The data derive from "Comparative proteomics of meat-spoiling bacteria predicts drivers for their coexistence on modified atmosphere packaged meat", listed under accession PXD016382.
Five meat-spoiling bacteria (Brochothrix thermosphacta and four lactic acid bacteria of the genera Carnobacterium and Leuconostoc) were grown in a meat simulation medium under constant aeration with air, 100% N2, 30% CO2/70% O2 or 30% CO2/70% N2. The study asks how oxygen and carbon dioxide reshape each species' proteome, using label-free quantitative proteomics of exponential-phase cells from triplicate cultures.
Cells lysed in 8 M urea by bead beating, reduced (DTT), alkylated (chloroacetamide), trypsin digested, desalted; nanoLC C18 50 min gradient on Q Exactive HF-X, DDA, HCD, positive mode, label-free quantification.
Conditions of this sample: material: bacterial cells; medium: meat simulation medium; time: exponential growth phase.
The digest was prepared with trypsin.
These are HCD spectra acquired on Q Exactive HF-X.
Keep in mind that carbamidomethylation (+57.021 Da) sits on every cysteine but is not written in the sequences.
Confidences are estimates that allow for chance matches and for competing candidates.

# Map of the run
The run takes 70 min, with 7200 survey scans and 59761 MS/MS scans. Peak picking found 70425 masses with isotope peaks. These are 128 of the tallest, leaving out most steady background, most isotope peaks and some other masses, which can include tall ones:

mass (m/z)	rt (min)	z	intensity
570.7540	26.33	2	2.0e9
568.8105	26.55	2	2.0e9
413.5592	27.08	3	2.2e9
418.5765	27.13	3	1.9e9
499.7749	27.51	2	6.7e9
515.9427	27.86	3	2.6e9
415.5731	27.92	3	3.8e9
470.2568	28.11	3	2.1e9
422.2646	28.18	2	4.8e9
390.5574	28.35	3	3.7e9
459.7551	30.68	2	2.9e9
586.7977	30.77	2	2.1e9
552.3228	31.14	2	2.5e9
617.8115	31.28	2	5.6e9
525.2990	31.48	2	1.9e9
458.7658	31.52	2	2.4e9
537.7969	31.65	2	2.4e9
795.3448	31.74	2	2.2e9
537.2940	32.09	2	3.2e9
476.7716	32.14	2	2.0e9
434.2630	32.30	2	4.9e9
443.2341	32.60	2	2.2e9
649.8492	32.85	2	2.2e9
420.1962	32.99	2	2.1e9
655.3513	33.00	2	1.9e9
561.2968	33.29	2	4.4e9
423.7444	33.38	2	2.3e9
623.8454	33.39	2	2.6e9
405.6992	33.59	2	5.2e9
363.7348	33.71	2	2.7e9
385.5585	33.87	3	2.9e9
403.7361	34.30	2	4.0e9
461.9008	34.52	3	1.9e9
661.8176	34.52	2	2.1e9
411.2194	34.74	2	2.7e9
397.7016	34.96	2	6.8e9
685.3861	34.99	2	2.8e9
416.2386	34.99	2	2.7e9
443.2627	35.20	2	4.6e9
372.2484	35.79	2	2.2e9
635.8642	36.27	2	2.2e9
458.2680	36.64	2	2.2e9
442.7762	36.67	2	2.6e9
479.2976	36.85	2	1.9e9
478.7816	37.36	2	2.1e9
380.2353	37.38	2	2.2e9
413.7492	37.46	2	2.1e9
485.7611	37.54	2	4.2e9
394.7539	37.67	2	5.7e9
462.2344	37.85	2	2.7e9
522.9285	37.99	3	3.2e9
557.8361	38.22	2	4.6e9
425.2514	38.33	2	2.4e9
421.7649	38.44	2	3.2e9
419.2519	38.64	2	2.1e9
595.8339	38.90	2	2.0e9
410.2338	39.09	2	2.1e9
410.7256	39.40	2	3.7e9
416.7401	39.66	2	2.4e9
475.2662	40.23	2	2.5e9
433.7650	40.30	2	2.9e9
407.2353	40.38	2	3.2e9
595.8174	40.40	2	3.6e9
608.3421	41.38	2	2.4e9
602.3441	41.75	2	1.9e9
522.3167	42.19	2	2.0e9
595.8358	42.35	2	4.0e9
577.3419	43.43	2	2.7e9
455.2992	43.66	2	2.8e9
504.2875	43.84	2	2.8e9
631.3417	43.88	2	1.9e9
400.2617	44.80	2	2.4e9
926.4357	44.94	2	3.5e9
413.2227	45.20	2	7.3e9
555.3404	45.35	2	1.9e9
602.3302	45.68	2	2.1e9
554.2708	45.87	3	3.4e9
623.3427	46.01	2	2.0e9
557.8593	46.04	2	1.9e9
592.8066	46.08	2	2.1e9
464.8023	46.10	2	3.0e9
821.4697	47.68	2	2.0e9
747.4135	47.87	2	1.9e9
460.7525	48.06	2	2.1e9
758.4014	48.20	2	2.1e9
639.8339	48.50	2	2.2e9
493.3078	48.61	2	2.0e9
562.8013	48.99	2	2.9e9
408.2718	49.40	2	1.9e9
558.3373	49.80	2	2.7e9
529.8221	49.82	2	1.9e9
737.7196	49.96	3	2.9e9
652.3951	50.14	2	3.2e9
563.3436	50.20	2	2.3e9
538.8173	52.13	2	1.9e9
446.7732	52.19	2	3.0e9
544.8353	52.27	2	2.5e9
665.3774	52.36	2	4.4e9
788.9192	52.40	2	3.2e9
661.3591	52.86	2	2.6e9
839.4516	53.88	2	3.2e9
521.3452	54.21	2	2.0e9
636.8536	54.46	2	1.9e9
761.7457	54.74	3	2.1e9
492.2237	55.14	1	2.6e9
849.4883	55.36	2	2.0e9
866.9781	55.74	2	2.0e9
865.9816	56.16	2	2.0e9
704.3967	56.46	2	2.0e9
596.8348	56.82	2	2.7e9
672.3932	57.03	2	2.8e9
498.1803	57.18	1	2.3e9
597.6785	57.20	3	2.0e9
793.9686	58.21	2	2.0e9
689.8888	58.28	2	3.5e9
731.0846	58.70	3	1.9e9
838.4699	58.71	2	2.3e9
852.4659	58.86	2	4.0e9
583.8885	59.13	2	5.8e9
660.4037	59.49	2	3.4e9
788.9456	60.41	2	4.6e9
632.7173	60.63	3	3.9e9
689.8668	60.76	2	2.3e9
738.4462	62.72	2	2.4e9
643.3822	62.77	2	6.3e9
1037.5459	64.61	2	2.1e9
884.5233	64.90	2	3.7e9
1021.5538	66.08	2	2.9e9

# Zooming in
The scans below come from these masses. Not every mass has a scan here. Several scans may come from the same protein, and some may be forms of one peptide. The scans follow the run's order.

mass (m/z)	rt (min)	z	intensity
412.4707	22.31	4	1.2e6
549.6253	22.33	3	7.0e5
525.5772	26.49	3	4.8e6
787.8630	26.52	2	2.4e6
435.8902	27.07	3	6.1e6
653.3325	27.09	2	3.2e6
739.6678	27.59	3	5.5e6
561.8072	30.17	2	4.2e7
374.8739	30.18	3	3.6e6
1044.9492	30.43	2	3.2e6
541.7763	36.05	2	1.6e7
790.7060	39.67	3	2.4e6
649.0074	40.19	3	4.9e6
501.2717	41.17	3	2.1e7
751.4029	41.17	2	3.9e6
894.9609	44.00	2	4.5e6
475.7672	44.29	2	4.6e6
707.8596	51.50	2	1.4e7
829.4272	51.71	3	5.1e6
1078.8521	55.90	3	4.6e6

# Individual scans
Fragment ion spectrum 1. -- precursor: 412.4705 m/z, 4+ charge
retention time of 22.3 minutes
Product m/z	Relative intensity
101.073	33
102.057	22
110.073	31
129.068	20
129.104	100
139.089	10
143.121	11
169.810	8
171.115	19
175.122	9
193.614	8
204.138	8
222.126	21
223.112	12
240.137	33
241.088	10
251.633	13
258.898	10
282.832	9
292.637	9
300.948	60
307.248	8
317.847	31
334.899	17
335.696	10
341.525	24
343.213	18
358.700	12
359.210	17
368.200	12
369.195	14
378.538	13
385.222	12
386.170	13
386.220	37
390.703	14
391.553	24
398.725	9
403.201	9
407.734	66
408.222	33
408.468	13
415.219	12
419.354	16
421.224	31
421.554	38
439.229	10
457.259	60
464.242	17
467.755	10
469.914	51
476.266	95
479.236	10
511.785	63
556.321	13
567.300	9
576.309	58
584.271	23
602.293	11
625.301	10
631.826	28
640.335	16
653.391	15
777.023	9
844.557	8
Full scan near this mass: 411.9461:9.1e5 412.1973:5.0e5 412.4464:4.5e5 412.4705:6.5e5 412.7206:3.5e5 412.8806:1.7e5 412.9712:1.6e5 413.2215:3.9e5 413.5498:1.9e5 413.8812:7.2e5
Peak identities: 101.07 [imm Q] | 102.06 [imm E] | 110.07 [imm H] | 129.07 [GA internal] | 143.12 [AV-CO internal] | 171.12 [AV internal] | 175.12 [y1] | 222.13 [b2-H2O] | 223.11 [b2-NH3] | 240.14 [b2] | 317.85 [y8+++] | 341.53 [y9+++] | 343.21 [y6++] | 359.21 [y3] | 368.20 [b4] | 385.22 [KGAQ internal] | 386.17 [GAQE internal] | 398.73 [y7-H2O++] | 407.73 [y7++] | 467.76 [y8-NH3++] | 469.91 [y13+++] | 476.27 [y8++] | 479.24 [b5-NH3] | 511.79 [y9++] | 567.30 [y10-H2O++] | 576.31 [y10++] | 625.30 [b6] | 631.83 [y11-NH3++] | 640.34 [y11++]
ID: (pyro)-QKGAQEAHEAVRPSR (near certain, 99%)

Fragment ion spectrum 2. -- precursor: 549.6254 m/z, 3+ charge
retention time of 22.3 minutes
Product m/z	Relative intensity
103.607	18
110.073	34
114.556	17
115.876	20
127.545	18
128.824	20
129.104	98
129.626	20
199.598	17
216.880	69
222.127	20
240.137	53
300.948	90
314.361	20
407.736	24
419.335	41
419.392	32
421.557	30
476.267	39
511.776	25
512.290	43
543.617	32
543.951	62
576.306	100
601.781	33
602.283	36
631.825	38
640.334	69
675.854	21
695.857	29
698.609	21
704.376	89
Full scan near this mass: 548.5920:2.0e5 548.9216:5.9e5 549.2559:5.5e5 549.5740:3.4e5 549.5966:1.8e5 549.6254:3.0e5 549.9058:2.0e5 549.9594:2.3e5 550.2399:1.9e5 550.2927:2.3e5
Same neutral mass as scan 1, in a different charge state and at about the same time. The peaks in common include that scan's b2, y7++, y8++, y9++, y10++ and y11++.
Peak identities: 110.07 [imm H] | 222.13 [b2-H2O] | 240.14 [b2] | 407.74 [y7++] | 476.27 [y8++] | 511.78 [y9++] | 543.62 [p-H2O+++] | 543.95 [p-NH3+++] | 576.31 [y10++] | 631.83 [y11-NH3++] | 640.33 [y11++] | 675.85 [y12++] | 695.86 [y13-NH3++] | 704.38 [y13++]
ID: (pyro)-QKGAQEAHEAVRPSR (near certain, 99%)

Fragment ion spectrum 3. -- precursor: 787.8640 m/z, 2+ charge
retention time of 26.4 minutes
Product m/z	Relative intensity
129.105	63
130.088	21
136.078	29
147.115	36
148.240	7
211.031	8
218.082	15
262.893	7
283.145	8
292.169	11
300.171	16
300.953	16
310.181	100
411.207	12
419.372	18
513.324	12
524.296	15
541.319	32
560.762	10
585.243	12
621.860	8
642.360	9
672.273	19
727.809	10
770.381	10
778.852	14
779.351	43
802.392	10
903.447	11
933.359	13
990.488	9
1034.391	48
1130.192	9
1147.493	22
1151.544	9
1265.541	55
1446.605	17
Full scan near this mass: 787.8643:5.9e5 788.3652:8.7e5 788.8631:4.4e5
Peak identities: 129.11 [y1-H2O] | 130.09 [y1-NH3] | 136.08 [imm Y] | 147.12 [y1] | 283.15 [b3-NH3] | 292.17 [y2-H2O] | 300.17 [b3] | 310.18 [y2] | 411.21 [b4-NH3] | 513.32 [a5] | 524.30 [b5-NH3] | 541.32 [b5] | 585.24 [y4] | 642.36 [b6] | 672.27 [y5] | 778.85 [p-H2O++] | 779.35 [p-NH3++] | 802.39 [b7] | 903.45 [b8] | 933.36 [y7] | 990.49 [b9] | 1034.39 [y8] | 1147.49 [y9] | 1265.54 [b11] | 1446.61 [y12]
ID: KGNQITCTSCDYK (near certain, 99%)

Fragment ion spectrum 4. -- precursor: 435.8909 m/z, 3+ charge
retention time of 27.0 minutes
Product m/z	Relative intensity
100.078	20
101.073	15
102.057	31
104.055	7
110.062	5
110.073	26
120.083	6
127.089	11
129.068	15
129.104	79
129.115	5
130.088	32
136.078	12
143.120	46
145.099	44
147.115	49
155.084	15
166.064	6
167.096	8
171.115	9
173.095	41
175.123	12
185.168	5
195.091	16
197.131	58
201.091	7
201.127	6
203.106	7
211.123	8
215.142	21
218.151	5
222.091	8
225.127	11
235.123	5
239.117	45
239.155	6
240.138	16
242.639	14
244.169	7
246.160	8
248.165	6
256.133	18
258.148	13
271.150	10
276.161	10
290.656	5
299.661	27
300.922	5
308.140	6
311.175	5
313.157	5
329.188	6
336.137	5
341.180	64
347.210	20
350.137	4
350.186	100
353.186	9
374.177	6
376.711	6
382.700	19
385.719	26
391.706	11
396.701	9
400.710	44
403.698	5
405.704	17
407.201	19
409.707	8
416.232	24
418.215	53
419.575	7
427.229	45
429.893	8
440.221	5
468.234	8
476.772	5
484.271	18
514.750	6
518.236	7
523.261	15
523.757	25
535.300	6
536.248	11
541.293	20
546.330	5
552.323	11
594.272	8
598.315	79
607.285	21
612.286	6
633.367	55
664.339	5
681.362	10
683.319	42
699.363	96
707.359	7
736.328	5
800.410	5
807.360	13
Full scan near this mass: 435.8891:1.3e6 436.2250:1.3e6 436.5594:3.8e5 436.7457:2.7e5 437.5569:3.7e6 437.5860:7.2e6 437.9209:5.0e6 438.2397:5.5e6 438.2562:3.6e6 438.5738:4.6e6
Peak identities: 101.07 [imm Q] | 102.06 [a1] | 104.06 [imm M] | 129.10 [y1-H2O] | 130.09 [y1-NH3] | 147.12 [y1] | 215.14 [a2] | 225.13 [b2-H2O] | 258.15 [y2-H2O] | 276.16 [y2] | 311.18 [KAE-H2O internal] | 329.19 [KAE internal] | 341.18 [b6-H2O++] | 350.19 [b6++] | 353.19 [b3-H2O] | 376.71 [b7-H2O++] | 407.20 [y3] | 429.89 [p-H2O+++] | 468.23 [y8++] | 518.24 [y4-H2O] | 523.26 [y9-H2O++] | 523.76 [y9-NH3++] | 536.25 [y4] | 552.32 [b5-H2O] | 607.29 [y5] | 681.36 [b6-H2O] | 699.36 [b6] | 736.33 [y6] | 807.36 [y7]
ID: EIQKAEAEMEK (near certain, 99%)

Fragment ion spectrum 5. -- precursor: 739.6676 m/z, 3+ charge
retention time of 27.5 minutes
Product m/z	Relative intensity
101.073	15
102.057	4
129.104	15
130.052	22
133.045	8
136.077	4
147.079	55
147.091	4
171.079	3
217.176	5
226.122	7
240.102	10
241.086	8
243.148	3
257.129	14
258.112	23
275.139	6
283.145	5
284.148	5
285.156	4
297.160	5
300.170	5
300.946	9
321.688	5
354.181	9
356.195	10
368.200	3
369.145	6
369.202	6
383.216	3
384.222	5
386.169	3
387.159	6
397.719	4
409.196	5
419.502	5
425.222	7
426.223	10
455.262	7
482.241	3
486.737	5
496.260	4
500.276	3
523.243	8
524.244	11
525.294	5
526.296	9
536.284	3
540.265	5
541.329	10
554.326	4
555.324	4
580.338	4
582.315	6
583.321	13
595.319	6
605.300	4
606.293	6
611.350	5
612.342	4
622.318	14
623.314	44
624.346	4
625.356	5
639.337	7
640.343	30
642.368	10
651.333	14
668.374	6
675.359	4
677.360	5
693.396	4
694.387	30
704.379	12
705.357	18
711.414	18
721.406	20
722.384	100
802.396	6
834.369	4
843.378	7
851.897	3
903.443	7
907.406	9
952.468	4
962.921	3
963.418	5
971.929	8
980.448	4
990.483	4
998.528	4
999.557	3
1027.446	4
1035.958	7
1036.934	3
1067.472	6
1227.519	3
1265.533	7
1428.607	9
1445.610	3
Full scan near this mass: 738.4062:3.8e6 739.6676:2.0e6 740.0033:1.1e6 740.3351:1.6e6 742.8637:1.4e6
Compared with scan 3, this peptide measures about 642.27 Da heavier. Shared peaks include scan 3's b3, b6, b7, b8, b9 and b11. Shifted by that mass: that scan's y4 to 1227.52 (y9 here).
Peak identities: 101.07 [imm Q] | 102.06 [imm E] | 130.05 [y1-NH3] | 133.05 [imm C(cam)] | 136.08 [imm Y] | 147.08 [y1] | 257.13 [y2-H2O] | 258.11 [y2-NH3] | 275.14 [y2] | 283.15 [b3-NH3] | 300.17 [b3] | 321.69 [b6++] | 356.20 [NQI internal] | 386.17 [y3-H2O] | 387.16 [y3-NH3] | 486.74 [b9-H2O++] | 624.35 [b6-H2O] | 642.37 [b6] | 802.40 [b7] | 834.37 [b14-H2O++] | 843.38 [b14++] | 903.44 [b8] | 907.41 [b15++] | 962.92 [b16-H2O++] | 963.42 [b16-NH3++] | 971.93 [b16++] | 990.48 [b9] | 1027.45 [b17-NH3++] | 1035.96 [b17++] | 1067.47 [y8] | 1227.52 [y9] | 1265.53 [b11] | 1428.61 [b12]
ID: KGNQITCTSCDYKEQEQQ (near certain, 98%)

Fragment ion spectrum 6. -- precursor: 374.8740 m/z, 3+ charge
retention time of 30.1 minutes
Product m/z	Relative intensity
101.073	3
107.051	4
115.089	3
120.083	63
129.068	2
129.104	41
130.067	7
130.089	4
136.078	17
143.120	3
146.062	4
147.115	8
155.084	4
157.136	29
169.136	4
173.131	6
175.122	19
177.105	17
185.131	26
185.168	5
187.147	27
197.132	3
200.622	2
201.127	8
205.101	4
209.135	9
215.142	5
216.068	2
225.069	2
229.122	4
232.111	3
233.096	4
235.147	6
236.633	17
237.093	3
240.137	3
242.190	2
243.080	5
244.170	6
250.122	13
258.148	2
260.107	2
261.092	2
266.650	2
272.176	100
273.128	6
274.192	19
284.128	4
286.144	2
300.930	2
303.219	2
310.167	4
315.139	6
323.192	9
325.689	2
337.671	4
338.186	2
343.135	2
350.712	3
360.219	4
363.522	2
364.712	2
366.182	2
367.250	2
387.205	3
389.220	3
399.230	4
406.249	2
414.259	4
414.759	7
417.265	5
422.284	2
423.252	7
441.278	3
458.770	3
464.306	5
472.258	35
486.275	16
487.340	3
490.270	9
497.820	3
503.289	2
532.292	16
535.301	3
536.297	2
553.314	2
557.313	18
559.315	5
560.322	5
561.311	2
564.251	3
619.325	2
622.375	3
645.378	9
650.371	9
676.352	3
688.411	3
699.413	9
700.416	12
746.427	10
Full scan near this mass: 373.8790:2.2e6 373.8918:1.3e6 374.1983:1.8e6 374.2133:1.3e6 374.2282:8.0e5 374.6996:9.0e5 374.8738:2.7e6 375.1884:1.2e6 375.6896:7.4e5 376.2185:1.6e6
Peak identities: 136.08 [imm Y] | 175.12 [y1] | 200.62 [y3-NH3++] | 209.14 [y3++] | 250.12 [a2] | 260.11 [b2-H2O] | 261.09 [b2-NH3] | 266.65 [y4++] | 303.22 [y2] | 323.19 [y5++] | 364.71 [y6-H2O++] | 417.27 [y3] | 423.25 [y7++] | 532.29 [y4] | 645.38 [y5] | 746.43 [y6]
ID: NYVTLDNKR (near certain, 99%)

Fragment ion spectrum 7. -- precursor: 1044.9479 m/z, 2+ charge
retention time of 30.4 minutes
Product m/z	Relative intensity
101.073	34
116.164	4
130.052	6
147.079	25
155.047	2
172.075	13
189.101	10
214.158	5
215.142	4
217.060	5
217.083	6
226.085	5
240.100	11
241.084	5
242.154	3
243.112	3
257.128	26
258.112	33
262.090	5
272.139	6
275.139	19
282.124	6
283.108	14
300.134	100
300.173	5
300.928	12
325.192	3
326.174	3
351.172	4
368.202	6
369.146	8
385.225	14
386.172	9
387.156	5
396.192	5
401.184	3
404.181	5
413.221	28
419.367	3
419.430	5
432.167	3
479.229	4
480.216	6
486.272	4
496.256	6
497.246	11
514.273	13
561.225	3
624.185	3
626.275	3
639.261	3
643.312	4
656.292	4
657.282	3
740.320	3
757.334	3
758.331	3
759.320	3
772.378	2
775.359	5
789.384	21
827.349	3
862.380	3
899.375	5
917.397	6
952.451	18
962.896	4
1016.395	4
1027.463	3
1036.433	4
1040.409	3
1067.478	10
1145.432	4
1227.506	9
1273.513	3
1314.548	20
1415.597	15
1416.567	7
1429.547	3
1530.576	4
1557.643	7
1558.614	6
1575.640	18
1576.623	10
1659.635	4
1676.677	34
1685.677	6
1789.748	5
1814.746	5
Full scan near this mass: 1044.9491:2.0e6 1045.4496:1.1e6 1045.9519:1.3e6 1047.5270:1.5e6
Compared with scan 5, this peptide measures about 128.10 Da lighter. Recurring here: that scan's y1, y2, y8 and y9. Shifted by that mass: that scan's b3 to 172.08 (b2 here), b6 to 514.27 (b5 here), b8 to 775.36 (b7 here), b9 to 862.38 (b8 here).
Peak identities: 101.07 [imm Q] | 130.05 [y1-NH3] | 147.08 [y1] | 155.05 [b2-NH3] | 172.08 [b2] | 214.16 [QI-CO internal] | 215.14 [IT internal] | 242.15 [QI internal] | 243.11 [NQ internal] | 257.13 [y2-H2O] | 258.11 [y2-NH3] | 262.09 [TC internal] | 272.14 [a3] | 275.14 [y2] | 282.12 [b3-H2O] | 283.11 [b3-NH3] | 300.13 [b3] | 385.23 [a4] | 386.17 [y3-H2O] | 387.16 [y3-NH3] | 396.19 [b4-NH3] | 404.18 [y3] | 413.22 [b4] | 486.27 [a5] | 496.26 [b5-H2O] | 497.25 [b5-NH3] | 514.27 [b5] | 656.29 [b6-H2O] | 657.28 [b6-NH3] | 757.33 [b7-H2O] | 758.33 [b7-NH3] | 775.36 [b7] | 789.38 [y6] | 862.38 [b8] | 899.38 [b15-NH3++] | 952.45 [y7] | 962.90 [b16-H2O++] | 1036.43 [p-NH3++] | 1067.48 [y8] | 1227.51 [y9] | 1314.55 [y10] | 1415.60 [y11] | 1557.64 [b13] | 1558.61 [y12-NH3] | 1575.64 [y12] | 1659.64 [y13-NH3] | 1676.68 [y13] | 1789.75 [y14] | 1814.75 [b15]
ID: GNQITCTSCDYKEQEQQ (near certain, 99%)

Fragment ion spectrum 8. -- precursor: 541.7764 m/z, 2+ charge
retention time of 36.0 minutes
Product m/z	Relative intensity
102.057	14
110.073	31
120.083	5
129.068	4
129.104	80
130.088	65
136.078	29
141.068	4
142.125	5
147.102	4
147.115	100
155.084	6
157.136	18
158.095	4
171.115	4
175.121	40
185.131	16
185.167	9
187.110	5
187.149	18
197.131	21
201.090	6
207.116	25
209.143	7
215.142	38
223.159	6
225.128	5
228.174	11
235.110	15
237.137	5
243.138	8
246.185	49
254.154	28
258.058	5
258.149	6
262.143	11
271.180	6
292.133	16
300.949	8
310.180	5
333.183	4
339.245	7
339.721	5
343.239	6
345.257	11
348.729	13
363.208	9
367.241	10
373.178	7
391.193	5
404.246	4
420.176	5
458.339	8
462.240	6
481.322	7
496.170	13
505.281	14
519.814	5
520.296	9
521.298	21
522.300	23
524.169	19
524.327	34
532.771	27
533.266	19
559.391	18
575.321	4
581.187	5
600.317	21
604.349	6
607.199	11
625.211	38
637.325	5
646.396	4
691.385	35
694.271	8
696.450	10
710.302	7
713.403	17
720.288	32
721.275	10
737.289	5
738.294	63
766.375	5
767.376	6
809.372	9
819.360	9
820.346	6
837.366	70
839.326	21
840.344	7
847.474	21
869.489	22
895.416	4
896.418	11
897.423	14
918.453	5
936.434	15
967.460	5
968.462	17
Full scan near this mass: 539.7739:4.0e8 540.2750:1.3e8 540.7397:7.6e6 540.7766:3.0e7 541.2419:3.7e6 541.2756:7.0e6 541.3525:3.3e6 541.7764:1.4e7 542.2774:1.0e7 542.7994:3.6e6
Peak identities: 102.06 [imm E] | 110.07 [imm H] | 129.10 [y1-H2O] | 130.09 [y1-NH3] | 147.12 [y1] | 228.17 [y2-H2O] | 246.19 [y2] | 258.06 [b2] | 339.72 [y6-H2O++] | 345.26 [y3] | 348.73 [y6++] | 404.25 [y7-H2O++] | 458.34 [y4] | 532.77 [p-H2O++] | 533.27 [p-NH3++] | 559.39 [y5] | 607.20 [b5-H2O] | 625.21 [b5] | 696.45 [y6] | 710.30 [a6] | 720.29 [b6-H2O] | 721.28 [b6-NH3] | 738.29 [b6] | 809.37 [a7] | 819.36 [b7-H2O] | 820.35 [b7-NH3] | 837.37 [b7] | 936.43 [b8]
ID: CN(-nh3)EHTLVVK (likely, 75%)

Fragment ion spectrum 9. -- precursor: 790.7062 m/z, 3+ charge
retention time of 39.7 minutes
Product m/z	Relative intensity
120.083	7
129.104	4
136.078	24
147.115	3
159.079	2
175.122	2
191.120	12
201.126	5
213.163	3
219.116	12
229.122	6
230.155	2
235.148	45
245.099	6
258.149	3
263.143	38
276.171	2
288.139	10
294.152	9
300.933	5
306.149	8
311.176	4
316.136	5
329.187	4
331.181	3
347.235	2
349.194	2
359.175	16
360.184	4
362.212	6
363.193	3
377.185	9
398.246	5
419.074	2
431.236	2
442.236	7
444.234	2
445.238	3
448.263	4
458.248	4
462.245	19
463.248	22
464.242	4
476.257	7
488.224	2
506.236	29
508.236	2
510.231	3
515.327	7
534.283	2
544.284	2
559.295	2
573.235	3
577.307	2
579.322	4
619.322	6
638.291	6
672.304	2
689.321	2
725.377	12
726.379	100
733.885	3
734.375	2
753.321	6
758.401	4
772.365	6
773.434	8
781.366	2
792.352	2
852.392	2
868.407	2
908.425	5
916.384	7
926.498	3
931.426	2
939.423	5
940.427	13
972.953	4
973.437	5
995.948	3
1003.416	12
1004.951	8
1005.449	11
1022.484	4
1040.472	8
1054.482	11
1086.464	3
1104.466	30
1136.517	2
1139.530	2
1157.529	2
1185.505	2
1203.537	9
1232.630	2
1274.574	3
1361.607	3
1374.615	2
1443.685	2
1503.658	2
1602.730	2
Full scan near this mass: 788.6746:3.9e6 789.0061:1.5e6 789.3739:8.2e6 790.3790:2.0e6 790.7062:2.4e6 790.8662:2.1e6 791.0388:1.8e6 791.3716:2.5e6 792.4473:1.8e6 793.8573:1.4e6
Peak identities: 129.10 [y1-H2O] | 136.08 [imm Y] | 147.12 [y1] | 230.16 [y2-CH4SO] | 235.15 [a2] | 263.14 [b2] | 294.15 [y2] | 362.21 [b3] | 442.24 [y4-CH4SO] | 488.22 [y4-H2O] | 506.24 [y4] | 619.32 [y5] | 868.41 [y15++] | 908.43 [y17-CH4SO++] | 931.43 [y17-H2O++] | 940.43 [y17++] | 972.95 [b18-NH3++] | 995.95 [y18-H2O++] | 1004.95 [y18++] | 1005.45 [y18++ 13C] | 1022.48 [y19-CH4SO++] | 1054.48 [y19++] | 1232.63 [y10]
ID: VYVEGSDDGTDEKENILPDM(ox)K (very likely, 90%)

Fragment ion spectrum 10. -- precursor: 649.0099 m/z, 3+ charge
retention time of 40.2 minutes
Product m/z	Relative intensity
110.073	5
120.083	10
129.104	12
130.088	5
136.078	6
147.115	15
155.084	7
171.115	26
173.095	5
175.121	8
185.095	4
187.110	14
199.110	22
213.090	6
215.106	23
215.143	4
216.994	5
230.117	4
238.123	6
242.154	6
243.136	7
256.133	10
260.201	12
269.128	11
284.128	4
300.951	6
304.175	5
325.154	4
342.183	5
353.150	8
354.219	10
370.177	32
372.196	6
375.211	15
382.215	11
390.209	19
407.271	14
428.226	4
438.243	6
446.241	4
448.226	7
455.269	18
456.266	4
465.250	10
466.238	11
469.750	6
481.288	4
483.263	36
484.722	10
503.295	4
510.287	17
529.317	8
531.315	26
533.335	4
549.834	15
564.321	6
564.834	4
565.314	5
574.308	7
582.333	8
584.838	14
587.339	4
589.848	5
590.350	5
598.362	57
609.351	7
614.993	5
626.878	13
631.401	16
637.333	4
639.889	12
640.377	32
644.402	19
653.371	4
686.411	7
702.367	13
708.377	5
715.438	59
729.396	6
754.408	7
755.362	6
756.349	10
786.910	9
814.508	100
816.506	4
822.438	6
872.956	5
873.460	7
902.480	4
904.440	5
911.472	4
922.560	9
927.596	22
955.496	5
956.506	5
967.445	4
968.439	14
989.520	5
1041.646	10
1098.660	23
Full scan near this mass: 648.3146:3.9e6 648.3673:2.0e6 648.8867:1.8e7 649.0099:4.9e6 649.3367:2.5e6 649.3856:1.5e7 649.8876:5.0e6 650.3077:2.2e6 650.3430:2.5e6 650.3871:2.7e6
Peak identities: 120.08 [imm F] | 136.08 [b2++] | 175.12 [y1] | 215.11 [y4-NH3++] | 304.18 [b6++] | 428.23 [b8++] | 446.24 [y4] | 469.75 [b9-H2O++] | 510.29 [b5] | 574.31 [y5] | 702.37 [y6] | 754.41 [b7] | 902.48 [y8] | 956.51 [b9] | 989.52 [y9]
ID: RNPAAPFTTSSLQQEAAR (very likely, 90%)
Probable second peptide in the scan: TPGNIVAIRPMK [z=2] - 147.12 [y1] | 199.11 [b2] | 256.13 [b3] | 370.18 [b4] | 375.21 [y3] | 483.26 [b5] | 531.32 [y4] | 582.33 [b6] | 644.40 [y5] | 653.37 [b7] | 715.44 [y6] | 814.51 [y7] | 922.56 [b9] | 927.60 [y8] | 1098.66 [y10]

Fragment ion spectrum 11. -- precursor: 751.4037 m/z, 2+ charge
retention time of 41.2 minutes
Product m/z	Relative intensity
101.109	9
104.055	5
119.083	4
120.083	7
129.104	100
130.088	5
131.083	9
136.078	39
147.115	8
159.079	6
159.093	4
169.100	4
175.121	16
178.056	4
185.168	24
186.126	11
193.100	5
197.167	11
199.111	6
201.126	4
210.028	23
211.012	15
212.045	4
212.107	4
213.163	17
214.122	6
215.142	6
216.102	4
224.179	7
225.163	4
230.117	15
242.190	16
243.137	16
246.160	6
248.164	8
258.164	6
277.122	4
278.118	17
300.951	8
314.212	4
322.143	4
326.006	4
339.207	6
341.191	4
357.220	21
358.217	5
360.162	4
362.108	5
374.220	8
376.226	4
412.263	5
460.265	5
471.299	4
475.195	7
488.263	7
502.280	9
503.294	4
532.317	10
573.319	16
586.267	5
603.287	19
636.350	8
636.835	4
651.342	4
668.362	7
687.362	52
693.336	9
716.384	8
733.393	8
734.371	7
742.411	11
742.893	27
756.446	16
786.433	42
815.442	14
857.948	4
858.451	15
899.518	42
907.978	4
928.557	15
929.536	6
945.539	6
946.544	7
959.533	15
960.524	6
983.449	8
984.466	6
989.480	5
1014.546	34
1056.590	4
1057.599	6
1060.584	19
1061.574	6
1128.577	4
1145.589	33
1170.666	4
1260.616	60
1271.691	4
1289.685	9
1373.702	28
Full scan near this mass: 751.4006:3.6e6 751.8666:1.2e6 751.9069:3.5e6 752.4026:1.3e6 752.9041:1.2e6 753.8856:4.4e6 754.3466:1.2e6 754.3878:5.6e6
Peak identities: 101.11 [a1] | 104.06 [imm M] | 175.12 [y1] | 185.17 [LV-CO internal] | 186.13 [VN-CO internal] | 213.16 [LV internal] | 214.12 [VN internal] | 224.18 [b2-H2O] | 225.16 [b2-NH3] | 242.19 [b2] | 246.16 [y2] | 339.21 [b3-H2O] | 357.22 [b3] | 360.16 [LDM internal] | 362.11 [DMD internal] | 374.22 [y3] | 460.27 [a4] | 475.20 [LDMD internal] | 488.26 [b4] | 502.28 [y4] | 573.32 [y5] | 586.27 [b5-NH3] | 603.29 [b5] | 687.36 [y6] | 742.89 [p-NH3++] | 786.43 [y7] | 815.44 [b7] | 899.52 [y8] | 1014.55 [y9] | 1128.58 [b10] | 1145.59 [y10] | 1260.62 [y11] | 1373.70 [y12]
ID: KLDMDLVNAQQAR (near certain, 99%)

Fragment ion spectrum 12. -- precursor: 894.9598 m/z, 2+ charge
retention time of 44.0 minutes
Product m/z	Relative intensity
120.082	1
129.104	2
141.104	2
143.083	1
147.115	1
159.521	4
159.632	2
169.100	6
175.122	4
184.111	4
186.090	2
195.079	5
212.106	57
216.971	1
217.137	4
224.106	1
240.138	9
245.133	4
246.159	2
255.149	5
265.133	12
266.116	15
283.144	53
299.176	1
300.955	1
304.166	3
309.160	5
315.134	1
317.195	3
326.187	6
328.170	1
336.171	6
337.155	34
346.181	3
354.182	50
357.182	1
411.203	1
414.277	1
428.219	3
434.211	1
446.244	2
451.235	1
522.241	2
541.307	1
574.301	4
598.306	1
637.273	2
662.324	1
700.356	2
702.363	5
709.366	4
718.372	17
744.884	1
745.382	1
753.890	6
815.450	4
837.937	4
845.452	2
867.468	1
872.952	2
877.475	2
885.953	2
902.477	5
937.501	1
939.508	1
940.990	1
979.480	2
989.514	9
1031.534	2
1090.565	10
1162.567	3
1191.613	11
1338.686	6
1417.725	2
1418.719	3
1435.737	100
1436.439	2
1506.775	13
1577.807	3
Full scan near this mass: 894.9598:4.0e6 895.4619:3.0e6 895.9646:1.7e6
Relative to scan 10, this peptide measures about 156.10 Da lighter. Recurring here: that scan's y1, y4, y5, y6, y8 and y9. Moved by the same mass: scan 10's b5 to 354.18 (b4 here), b7 to 598.31 (b6 here).
Peak identities: 120.08 [imm F] | 141.10 [PA-CO internal] | 143.08 [AA internal] | 169.10 [PA internal] | 175.12 [y1] | 184.11 [a2] | 195.08 [b2-NH3] | 212.11 [b2] | 217.14 [PF-CO internal] | 240.14 [PAA internal] | 245.13 [PF internal] | 246.16 [y2] | 255.15 [a3] | 265.13 [b3-H2O] | 266.12 [b3-NH3] | 283.14 [b3] | 317.20 [y3] | 326.19 [a4] | 328.17 [PFT-H2O internal] | 336.17 [b4-H2O] | 337.16 [b4-NH3] | 346.18 [PFT internal] | 354.18 [b4] | 434.21 [b5-NH3] | 446.24 [y4] | 451.24 [b5] | 574.30 [y5] | 598.31 [b6] | 702.36 [y6] | 709.37 [y13-H2O++] | 718.37 [y13++] | 744.88 [y14-H2O++] | 745.38 [y14-NH3++] | 753.89 [y14++] | 815.45 [y7] | 837.94 [y16++] | 885.95 [p-H2O++] | 902.48 [y8] | 989.51 [y9] | 1090.57 [y10] | 1191.61 [y11] | 1338.69 [y12] | 1417.73 [y13-H2O] | 1418.72 [y13-NH3] | 1435.74 [y13] | 1506.78 [y14] | 1577.81 [y15]
ID: NPAAPFTTSSLQQEAAR (near certain, 99%)

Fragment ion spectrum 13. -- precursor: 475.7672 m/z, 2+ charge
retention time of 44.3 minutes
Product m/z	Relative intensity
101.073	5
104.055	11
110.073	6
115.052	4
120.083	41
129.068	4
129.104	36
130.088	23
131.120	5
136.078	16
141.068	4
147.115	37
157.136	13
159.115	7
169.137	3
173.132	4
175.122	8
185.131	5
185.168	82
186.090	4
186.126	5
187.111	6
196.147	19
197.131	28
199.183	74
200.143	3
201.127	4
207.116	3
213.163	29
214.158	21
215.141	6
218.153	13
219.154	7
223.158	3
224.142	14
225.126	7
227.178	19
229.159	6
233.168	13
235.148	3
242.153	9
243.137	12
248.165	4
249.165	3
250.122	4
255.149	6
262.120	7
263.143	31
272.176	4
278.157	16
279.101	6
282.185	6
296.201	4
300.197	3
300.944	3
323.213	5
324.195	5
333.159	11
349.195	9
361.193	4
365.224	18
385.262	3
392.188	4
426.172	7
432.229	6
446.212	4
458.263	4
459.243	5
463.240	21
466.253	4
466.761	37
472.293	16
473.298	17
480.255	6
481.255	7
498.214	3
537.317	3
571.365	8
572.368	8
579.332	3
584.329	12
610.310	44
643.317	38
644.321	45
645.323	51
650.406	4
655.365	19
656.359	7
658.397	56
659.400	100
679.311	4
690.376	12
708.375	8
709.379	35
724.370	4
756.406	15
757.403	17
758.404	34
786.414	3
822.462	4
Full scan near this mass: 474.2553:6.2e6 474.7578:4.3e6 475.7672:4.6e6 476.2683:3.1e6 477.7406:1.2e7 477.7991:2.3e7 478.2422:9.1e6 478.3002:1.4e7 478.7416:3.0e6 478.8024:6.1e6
Peak identities: 101.07 [a1] | 104.06 [imm M] | 120.08 [imm F] | 129.10 [y1-H2O] | 130.09 [y1-NH3] | 147.12 [y1] | 214.16 [a2] | 224.14 [b2-H2O] | 225.13 [b2-NH3] | 242.15 [b2] | 278.16 [y2] | 323.21 [b3-H2O] | 324.20 [b3-NH3] | 333.16 [FNA internal] | 349.20 [y3] | 361.19 [VFN internal] | 432.23 [VFNA internal] | 446.21 [y4-NH3] | 463.24 [y4] | 466.76 [p-H2O++] | 584.33 [b5-H2O] | 610.31 [y5] | 655.37 [b6-H2O] | 709.38 [y6] | 786.41 [b7-H2O] | 822.46 [y7]
ID: QLVFNAMK (near certain, 99%)

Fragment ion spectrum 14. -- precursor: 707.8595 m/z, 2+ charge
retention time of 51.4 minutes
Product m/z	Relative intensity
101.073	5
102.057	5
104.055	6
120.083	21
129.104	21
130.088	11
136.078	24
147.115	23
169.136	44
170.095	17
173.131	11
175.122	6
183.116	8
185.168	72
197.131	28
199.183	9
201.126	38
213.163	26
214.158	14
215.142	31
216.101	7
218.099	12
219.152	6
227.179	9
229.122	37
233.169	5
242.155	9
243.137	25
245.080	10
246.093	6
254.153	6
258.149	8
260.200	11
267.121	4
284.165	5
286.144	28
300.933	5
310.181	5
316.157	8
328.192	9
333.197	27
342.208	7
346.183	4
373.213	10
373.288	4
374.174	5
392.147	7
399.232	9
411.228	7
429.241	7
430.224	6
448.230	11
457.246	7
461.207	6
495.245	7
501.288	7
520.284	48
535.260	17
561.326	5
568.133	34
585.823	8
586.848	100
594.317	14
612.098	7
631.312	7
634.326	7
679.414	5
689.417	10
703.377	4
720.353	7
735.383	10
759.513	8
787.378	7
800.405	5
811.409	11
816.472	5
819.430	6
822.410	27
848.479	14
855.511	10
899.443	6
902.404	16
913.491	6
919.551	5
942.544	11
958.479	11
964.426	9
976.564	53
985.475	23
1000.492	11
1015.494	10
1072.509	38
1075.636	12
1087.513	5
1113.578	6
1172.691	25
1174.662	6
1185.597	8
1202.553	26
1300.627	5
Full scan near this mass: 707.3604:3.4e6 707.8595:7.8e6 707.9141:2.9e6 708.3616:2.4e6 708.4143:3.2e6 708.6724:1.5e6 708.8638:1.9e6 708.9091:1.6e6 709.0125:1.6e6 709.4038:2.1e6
Peak identities: 101.07 [imm Q] | 102.06 [imm E] | 120.08 [imm F] | 129.10 [y1-H2O] | 130.09 [y1-NH3] | 136.08 [imm Y] | 147.12 [y1] | 185.17 [a2] | 213.16 [b2] | 258.15 [y2-H2O] | 310.18 [b3-H2O] | 328.19 [b3] | 374.17 [PFE internal] | 520.28 [y4] | 535.26 [y8-H2O++] | 631.31 [y5-NH3] | 811.41 [y6] | 958.48 [y7] | 1202.55 [y9]
ID: VIDEFYQPFEK (near certain, 99%)
Probable second peptide in the scan: IEPVGCTATIILK [z=2] - 243.14 [b2] | 260.20 [y2] | 373.29 [y3] | 759.51 [y7] | 976.56 [y9] | 1075.64 [y10] | 1172.69 [y11]

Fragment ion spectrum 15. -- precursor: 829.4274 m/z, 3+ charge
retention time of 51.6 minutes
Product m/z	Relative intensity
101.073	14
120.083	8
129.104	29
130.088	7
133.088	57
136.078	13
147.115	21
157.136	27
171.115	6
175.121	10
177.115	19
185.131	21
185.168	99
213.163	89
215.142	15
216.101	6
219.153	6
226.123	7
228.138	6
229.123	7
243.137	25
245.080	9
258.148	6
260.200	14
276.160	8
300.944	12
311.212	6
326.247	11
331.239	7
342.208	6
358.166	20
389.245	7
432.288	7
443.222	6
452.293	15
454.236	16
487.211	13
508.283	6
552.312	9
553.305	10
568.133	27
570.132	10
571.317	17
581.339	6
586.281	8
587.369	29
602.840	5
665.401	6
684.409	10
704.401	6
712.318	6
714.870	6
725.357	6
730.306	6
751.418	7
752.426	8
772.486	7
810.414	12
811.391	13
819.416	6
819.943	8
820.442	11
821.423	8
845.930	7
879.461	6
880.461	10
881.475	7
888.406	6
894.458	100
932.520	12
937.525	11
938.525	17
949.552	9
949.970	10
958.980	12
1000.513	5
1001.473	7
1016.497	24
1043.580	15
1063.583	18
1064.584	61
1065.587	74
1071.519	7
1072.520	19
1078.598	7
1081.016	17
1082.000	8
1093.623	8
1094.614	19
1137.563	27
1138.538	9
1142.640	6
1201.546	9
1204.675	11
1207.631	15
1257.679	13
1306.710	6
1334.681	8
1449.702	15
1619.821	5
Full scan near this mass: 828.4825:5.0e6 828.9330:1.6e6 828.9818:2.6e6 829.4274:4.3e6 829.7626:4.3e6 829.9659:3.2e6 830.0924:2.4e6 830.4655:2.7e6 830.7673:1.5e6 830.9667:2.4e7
Peak identities: 129.10 [y1-H2O] | 130.09 [y1-NH3] | 147.12 [y1] | 185.17 [a2] | 213.16 [b2] | 226.12 [PAG internal] | 260.20 [y2] | 326.25 [b3] | 342.21 [VIE internal] | 358.17 [IED internal] | 454.24 [PAGID internal] | 487.21 [IEDE internal] | 552.31 [b5-H2O] | 587.37 [y5] | 725.36 [y12++] | 772.49 [y7] | 810.41 [y14++] | 845.93 [y15++] | 894.46 [y16++] | 932.52 [y8] | 949.97 [y17-H2O++] | 958.98 [y17++] | 1016.50 [y18++] | 1081.02 [y19++] | 1137.56 [y20++] | 1334.68 [y11] | 1449.70 [y12] | 1619.82 [y14]
ID: IVIEDEPAGIDCELCGKPMVIK (near certain, 99%)

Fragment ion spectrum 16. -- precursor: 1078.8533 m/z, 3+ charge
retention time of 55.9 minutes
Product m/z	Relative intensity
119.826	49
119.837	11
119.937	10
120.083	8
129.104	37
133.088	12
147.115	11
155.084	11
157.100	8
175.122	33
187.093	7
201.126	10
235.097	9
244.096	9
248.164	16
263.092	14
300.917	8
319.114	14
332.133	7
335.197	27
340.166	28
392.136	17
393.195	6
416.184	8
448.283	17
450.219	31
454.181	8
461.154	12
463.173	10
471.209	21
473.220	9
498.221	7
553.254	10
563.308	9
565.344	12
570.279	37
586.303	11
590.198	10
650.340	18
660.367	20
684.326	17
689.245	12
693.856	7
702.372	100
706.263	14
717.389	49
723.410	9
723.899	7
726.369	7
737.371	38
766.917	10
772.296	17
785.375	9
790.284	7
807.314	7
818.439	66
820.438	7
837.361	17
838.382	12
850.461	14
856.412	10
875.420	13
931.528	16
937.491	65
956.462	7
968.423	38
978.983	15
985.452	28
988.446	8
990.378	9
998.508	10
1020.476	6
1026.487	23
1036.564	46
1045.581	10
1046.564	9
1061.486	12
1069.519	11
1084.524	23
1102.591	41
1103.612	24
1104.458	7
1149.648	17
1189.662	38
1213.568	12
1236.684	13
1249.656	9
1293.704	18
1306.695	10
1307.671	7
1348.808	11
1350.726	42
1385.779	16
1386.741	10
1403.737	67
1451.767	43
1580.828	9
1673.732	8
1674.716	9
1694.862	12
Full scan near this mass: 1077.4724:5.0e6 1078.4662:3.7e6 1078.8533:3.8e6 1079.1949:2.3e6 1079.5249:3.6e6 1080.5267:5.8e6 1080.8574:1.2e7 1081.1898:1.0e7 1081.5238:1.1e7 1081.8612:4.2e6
Peak identities: none
ID: no peptide assigned

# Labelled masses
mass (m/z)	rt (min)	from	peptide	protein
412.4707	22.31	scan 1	(pyro)-QKGAQEAHEAVRPSR	topA
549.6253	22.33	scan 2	(pyro)-QKGAQEAHEAVRPSR	topA
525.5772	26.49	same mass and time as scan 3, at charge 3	KGNQITCTSCDYK	topA
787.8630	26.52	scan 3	KGNQITCTSCDYK	topA
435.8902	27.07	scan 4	EIQKAEAEMEK	topA
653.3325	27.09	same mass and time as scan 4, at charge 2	EIQKAEAEMEK	topA
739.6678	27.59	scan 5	KGNQITCTSCDYKEQEQQ	topA
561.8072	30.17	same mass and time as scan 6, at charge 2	NYVTLDNKR	topA
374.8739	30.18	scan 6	NYVTLDNKR	topA
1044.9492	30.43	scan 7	GNQITCTSCDYKEQEQQ	topA
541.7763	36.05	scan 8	CN(-nh3)EHTLVVK (uncertain)	topA, if the peptide is right
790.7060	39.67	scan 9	VYVEGSDDGTDEKENILPDM(ox)K	topA
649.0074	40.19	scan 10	RNPAAPFTTSSLQQEAAR	topA
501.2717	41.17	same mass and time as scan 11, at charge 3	KLDMDLVNAQQAR	topA
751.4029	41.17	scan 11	KLDMDLVNAQQAR	topA
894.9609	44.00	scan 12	NPAAPFTTSSLQQEAAR	topA
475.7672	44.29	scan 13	QLVFNAMK	LacI family transcriptional regulator (A0A1D2KQB7)
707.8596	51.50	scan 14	VIDEFYQPFEK	topA
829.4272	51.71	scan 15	IVIEDEPAGIDCELCGKPMVIK	topA
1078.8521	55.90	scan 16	unassigned	-

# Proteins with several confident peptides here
- Scans 1, 2, 3, 4, 5, 6, 7, 9, 10, 11, 12, 14 and 15: 12 peptides of DNA topoisomerase 1 (topA, A0A1D2KVS2). These scans cover residues 127-139, 248-265, 337-351, 417-437, 491-499, 546-589 and 675-692 of its 692 residues. Scan 8 may belong here too.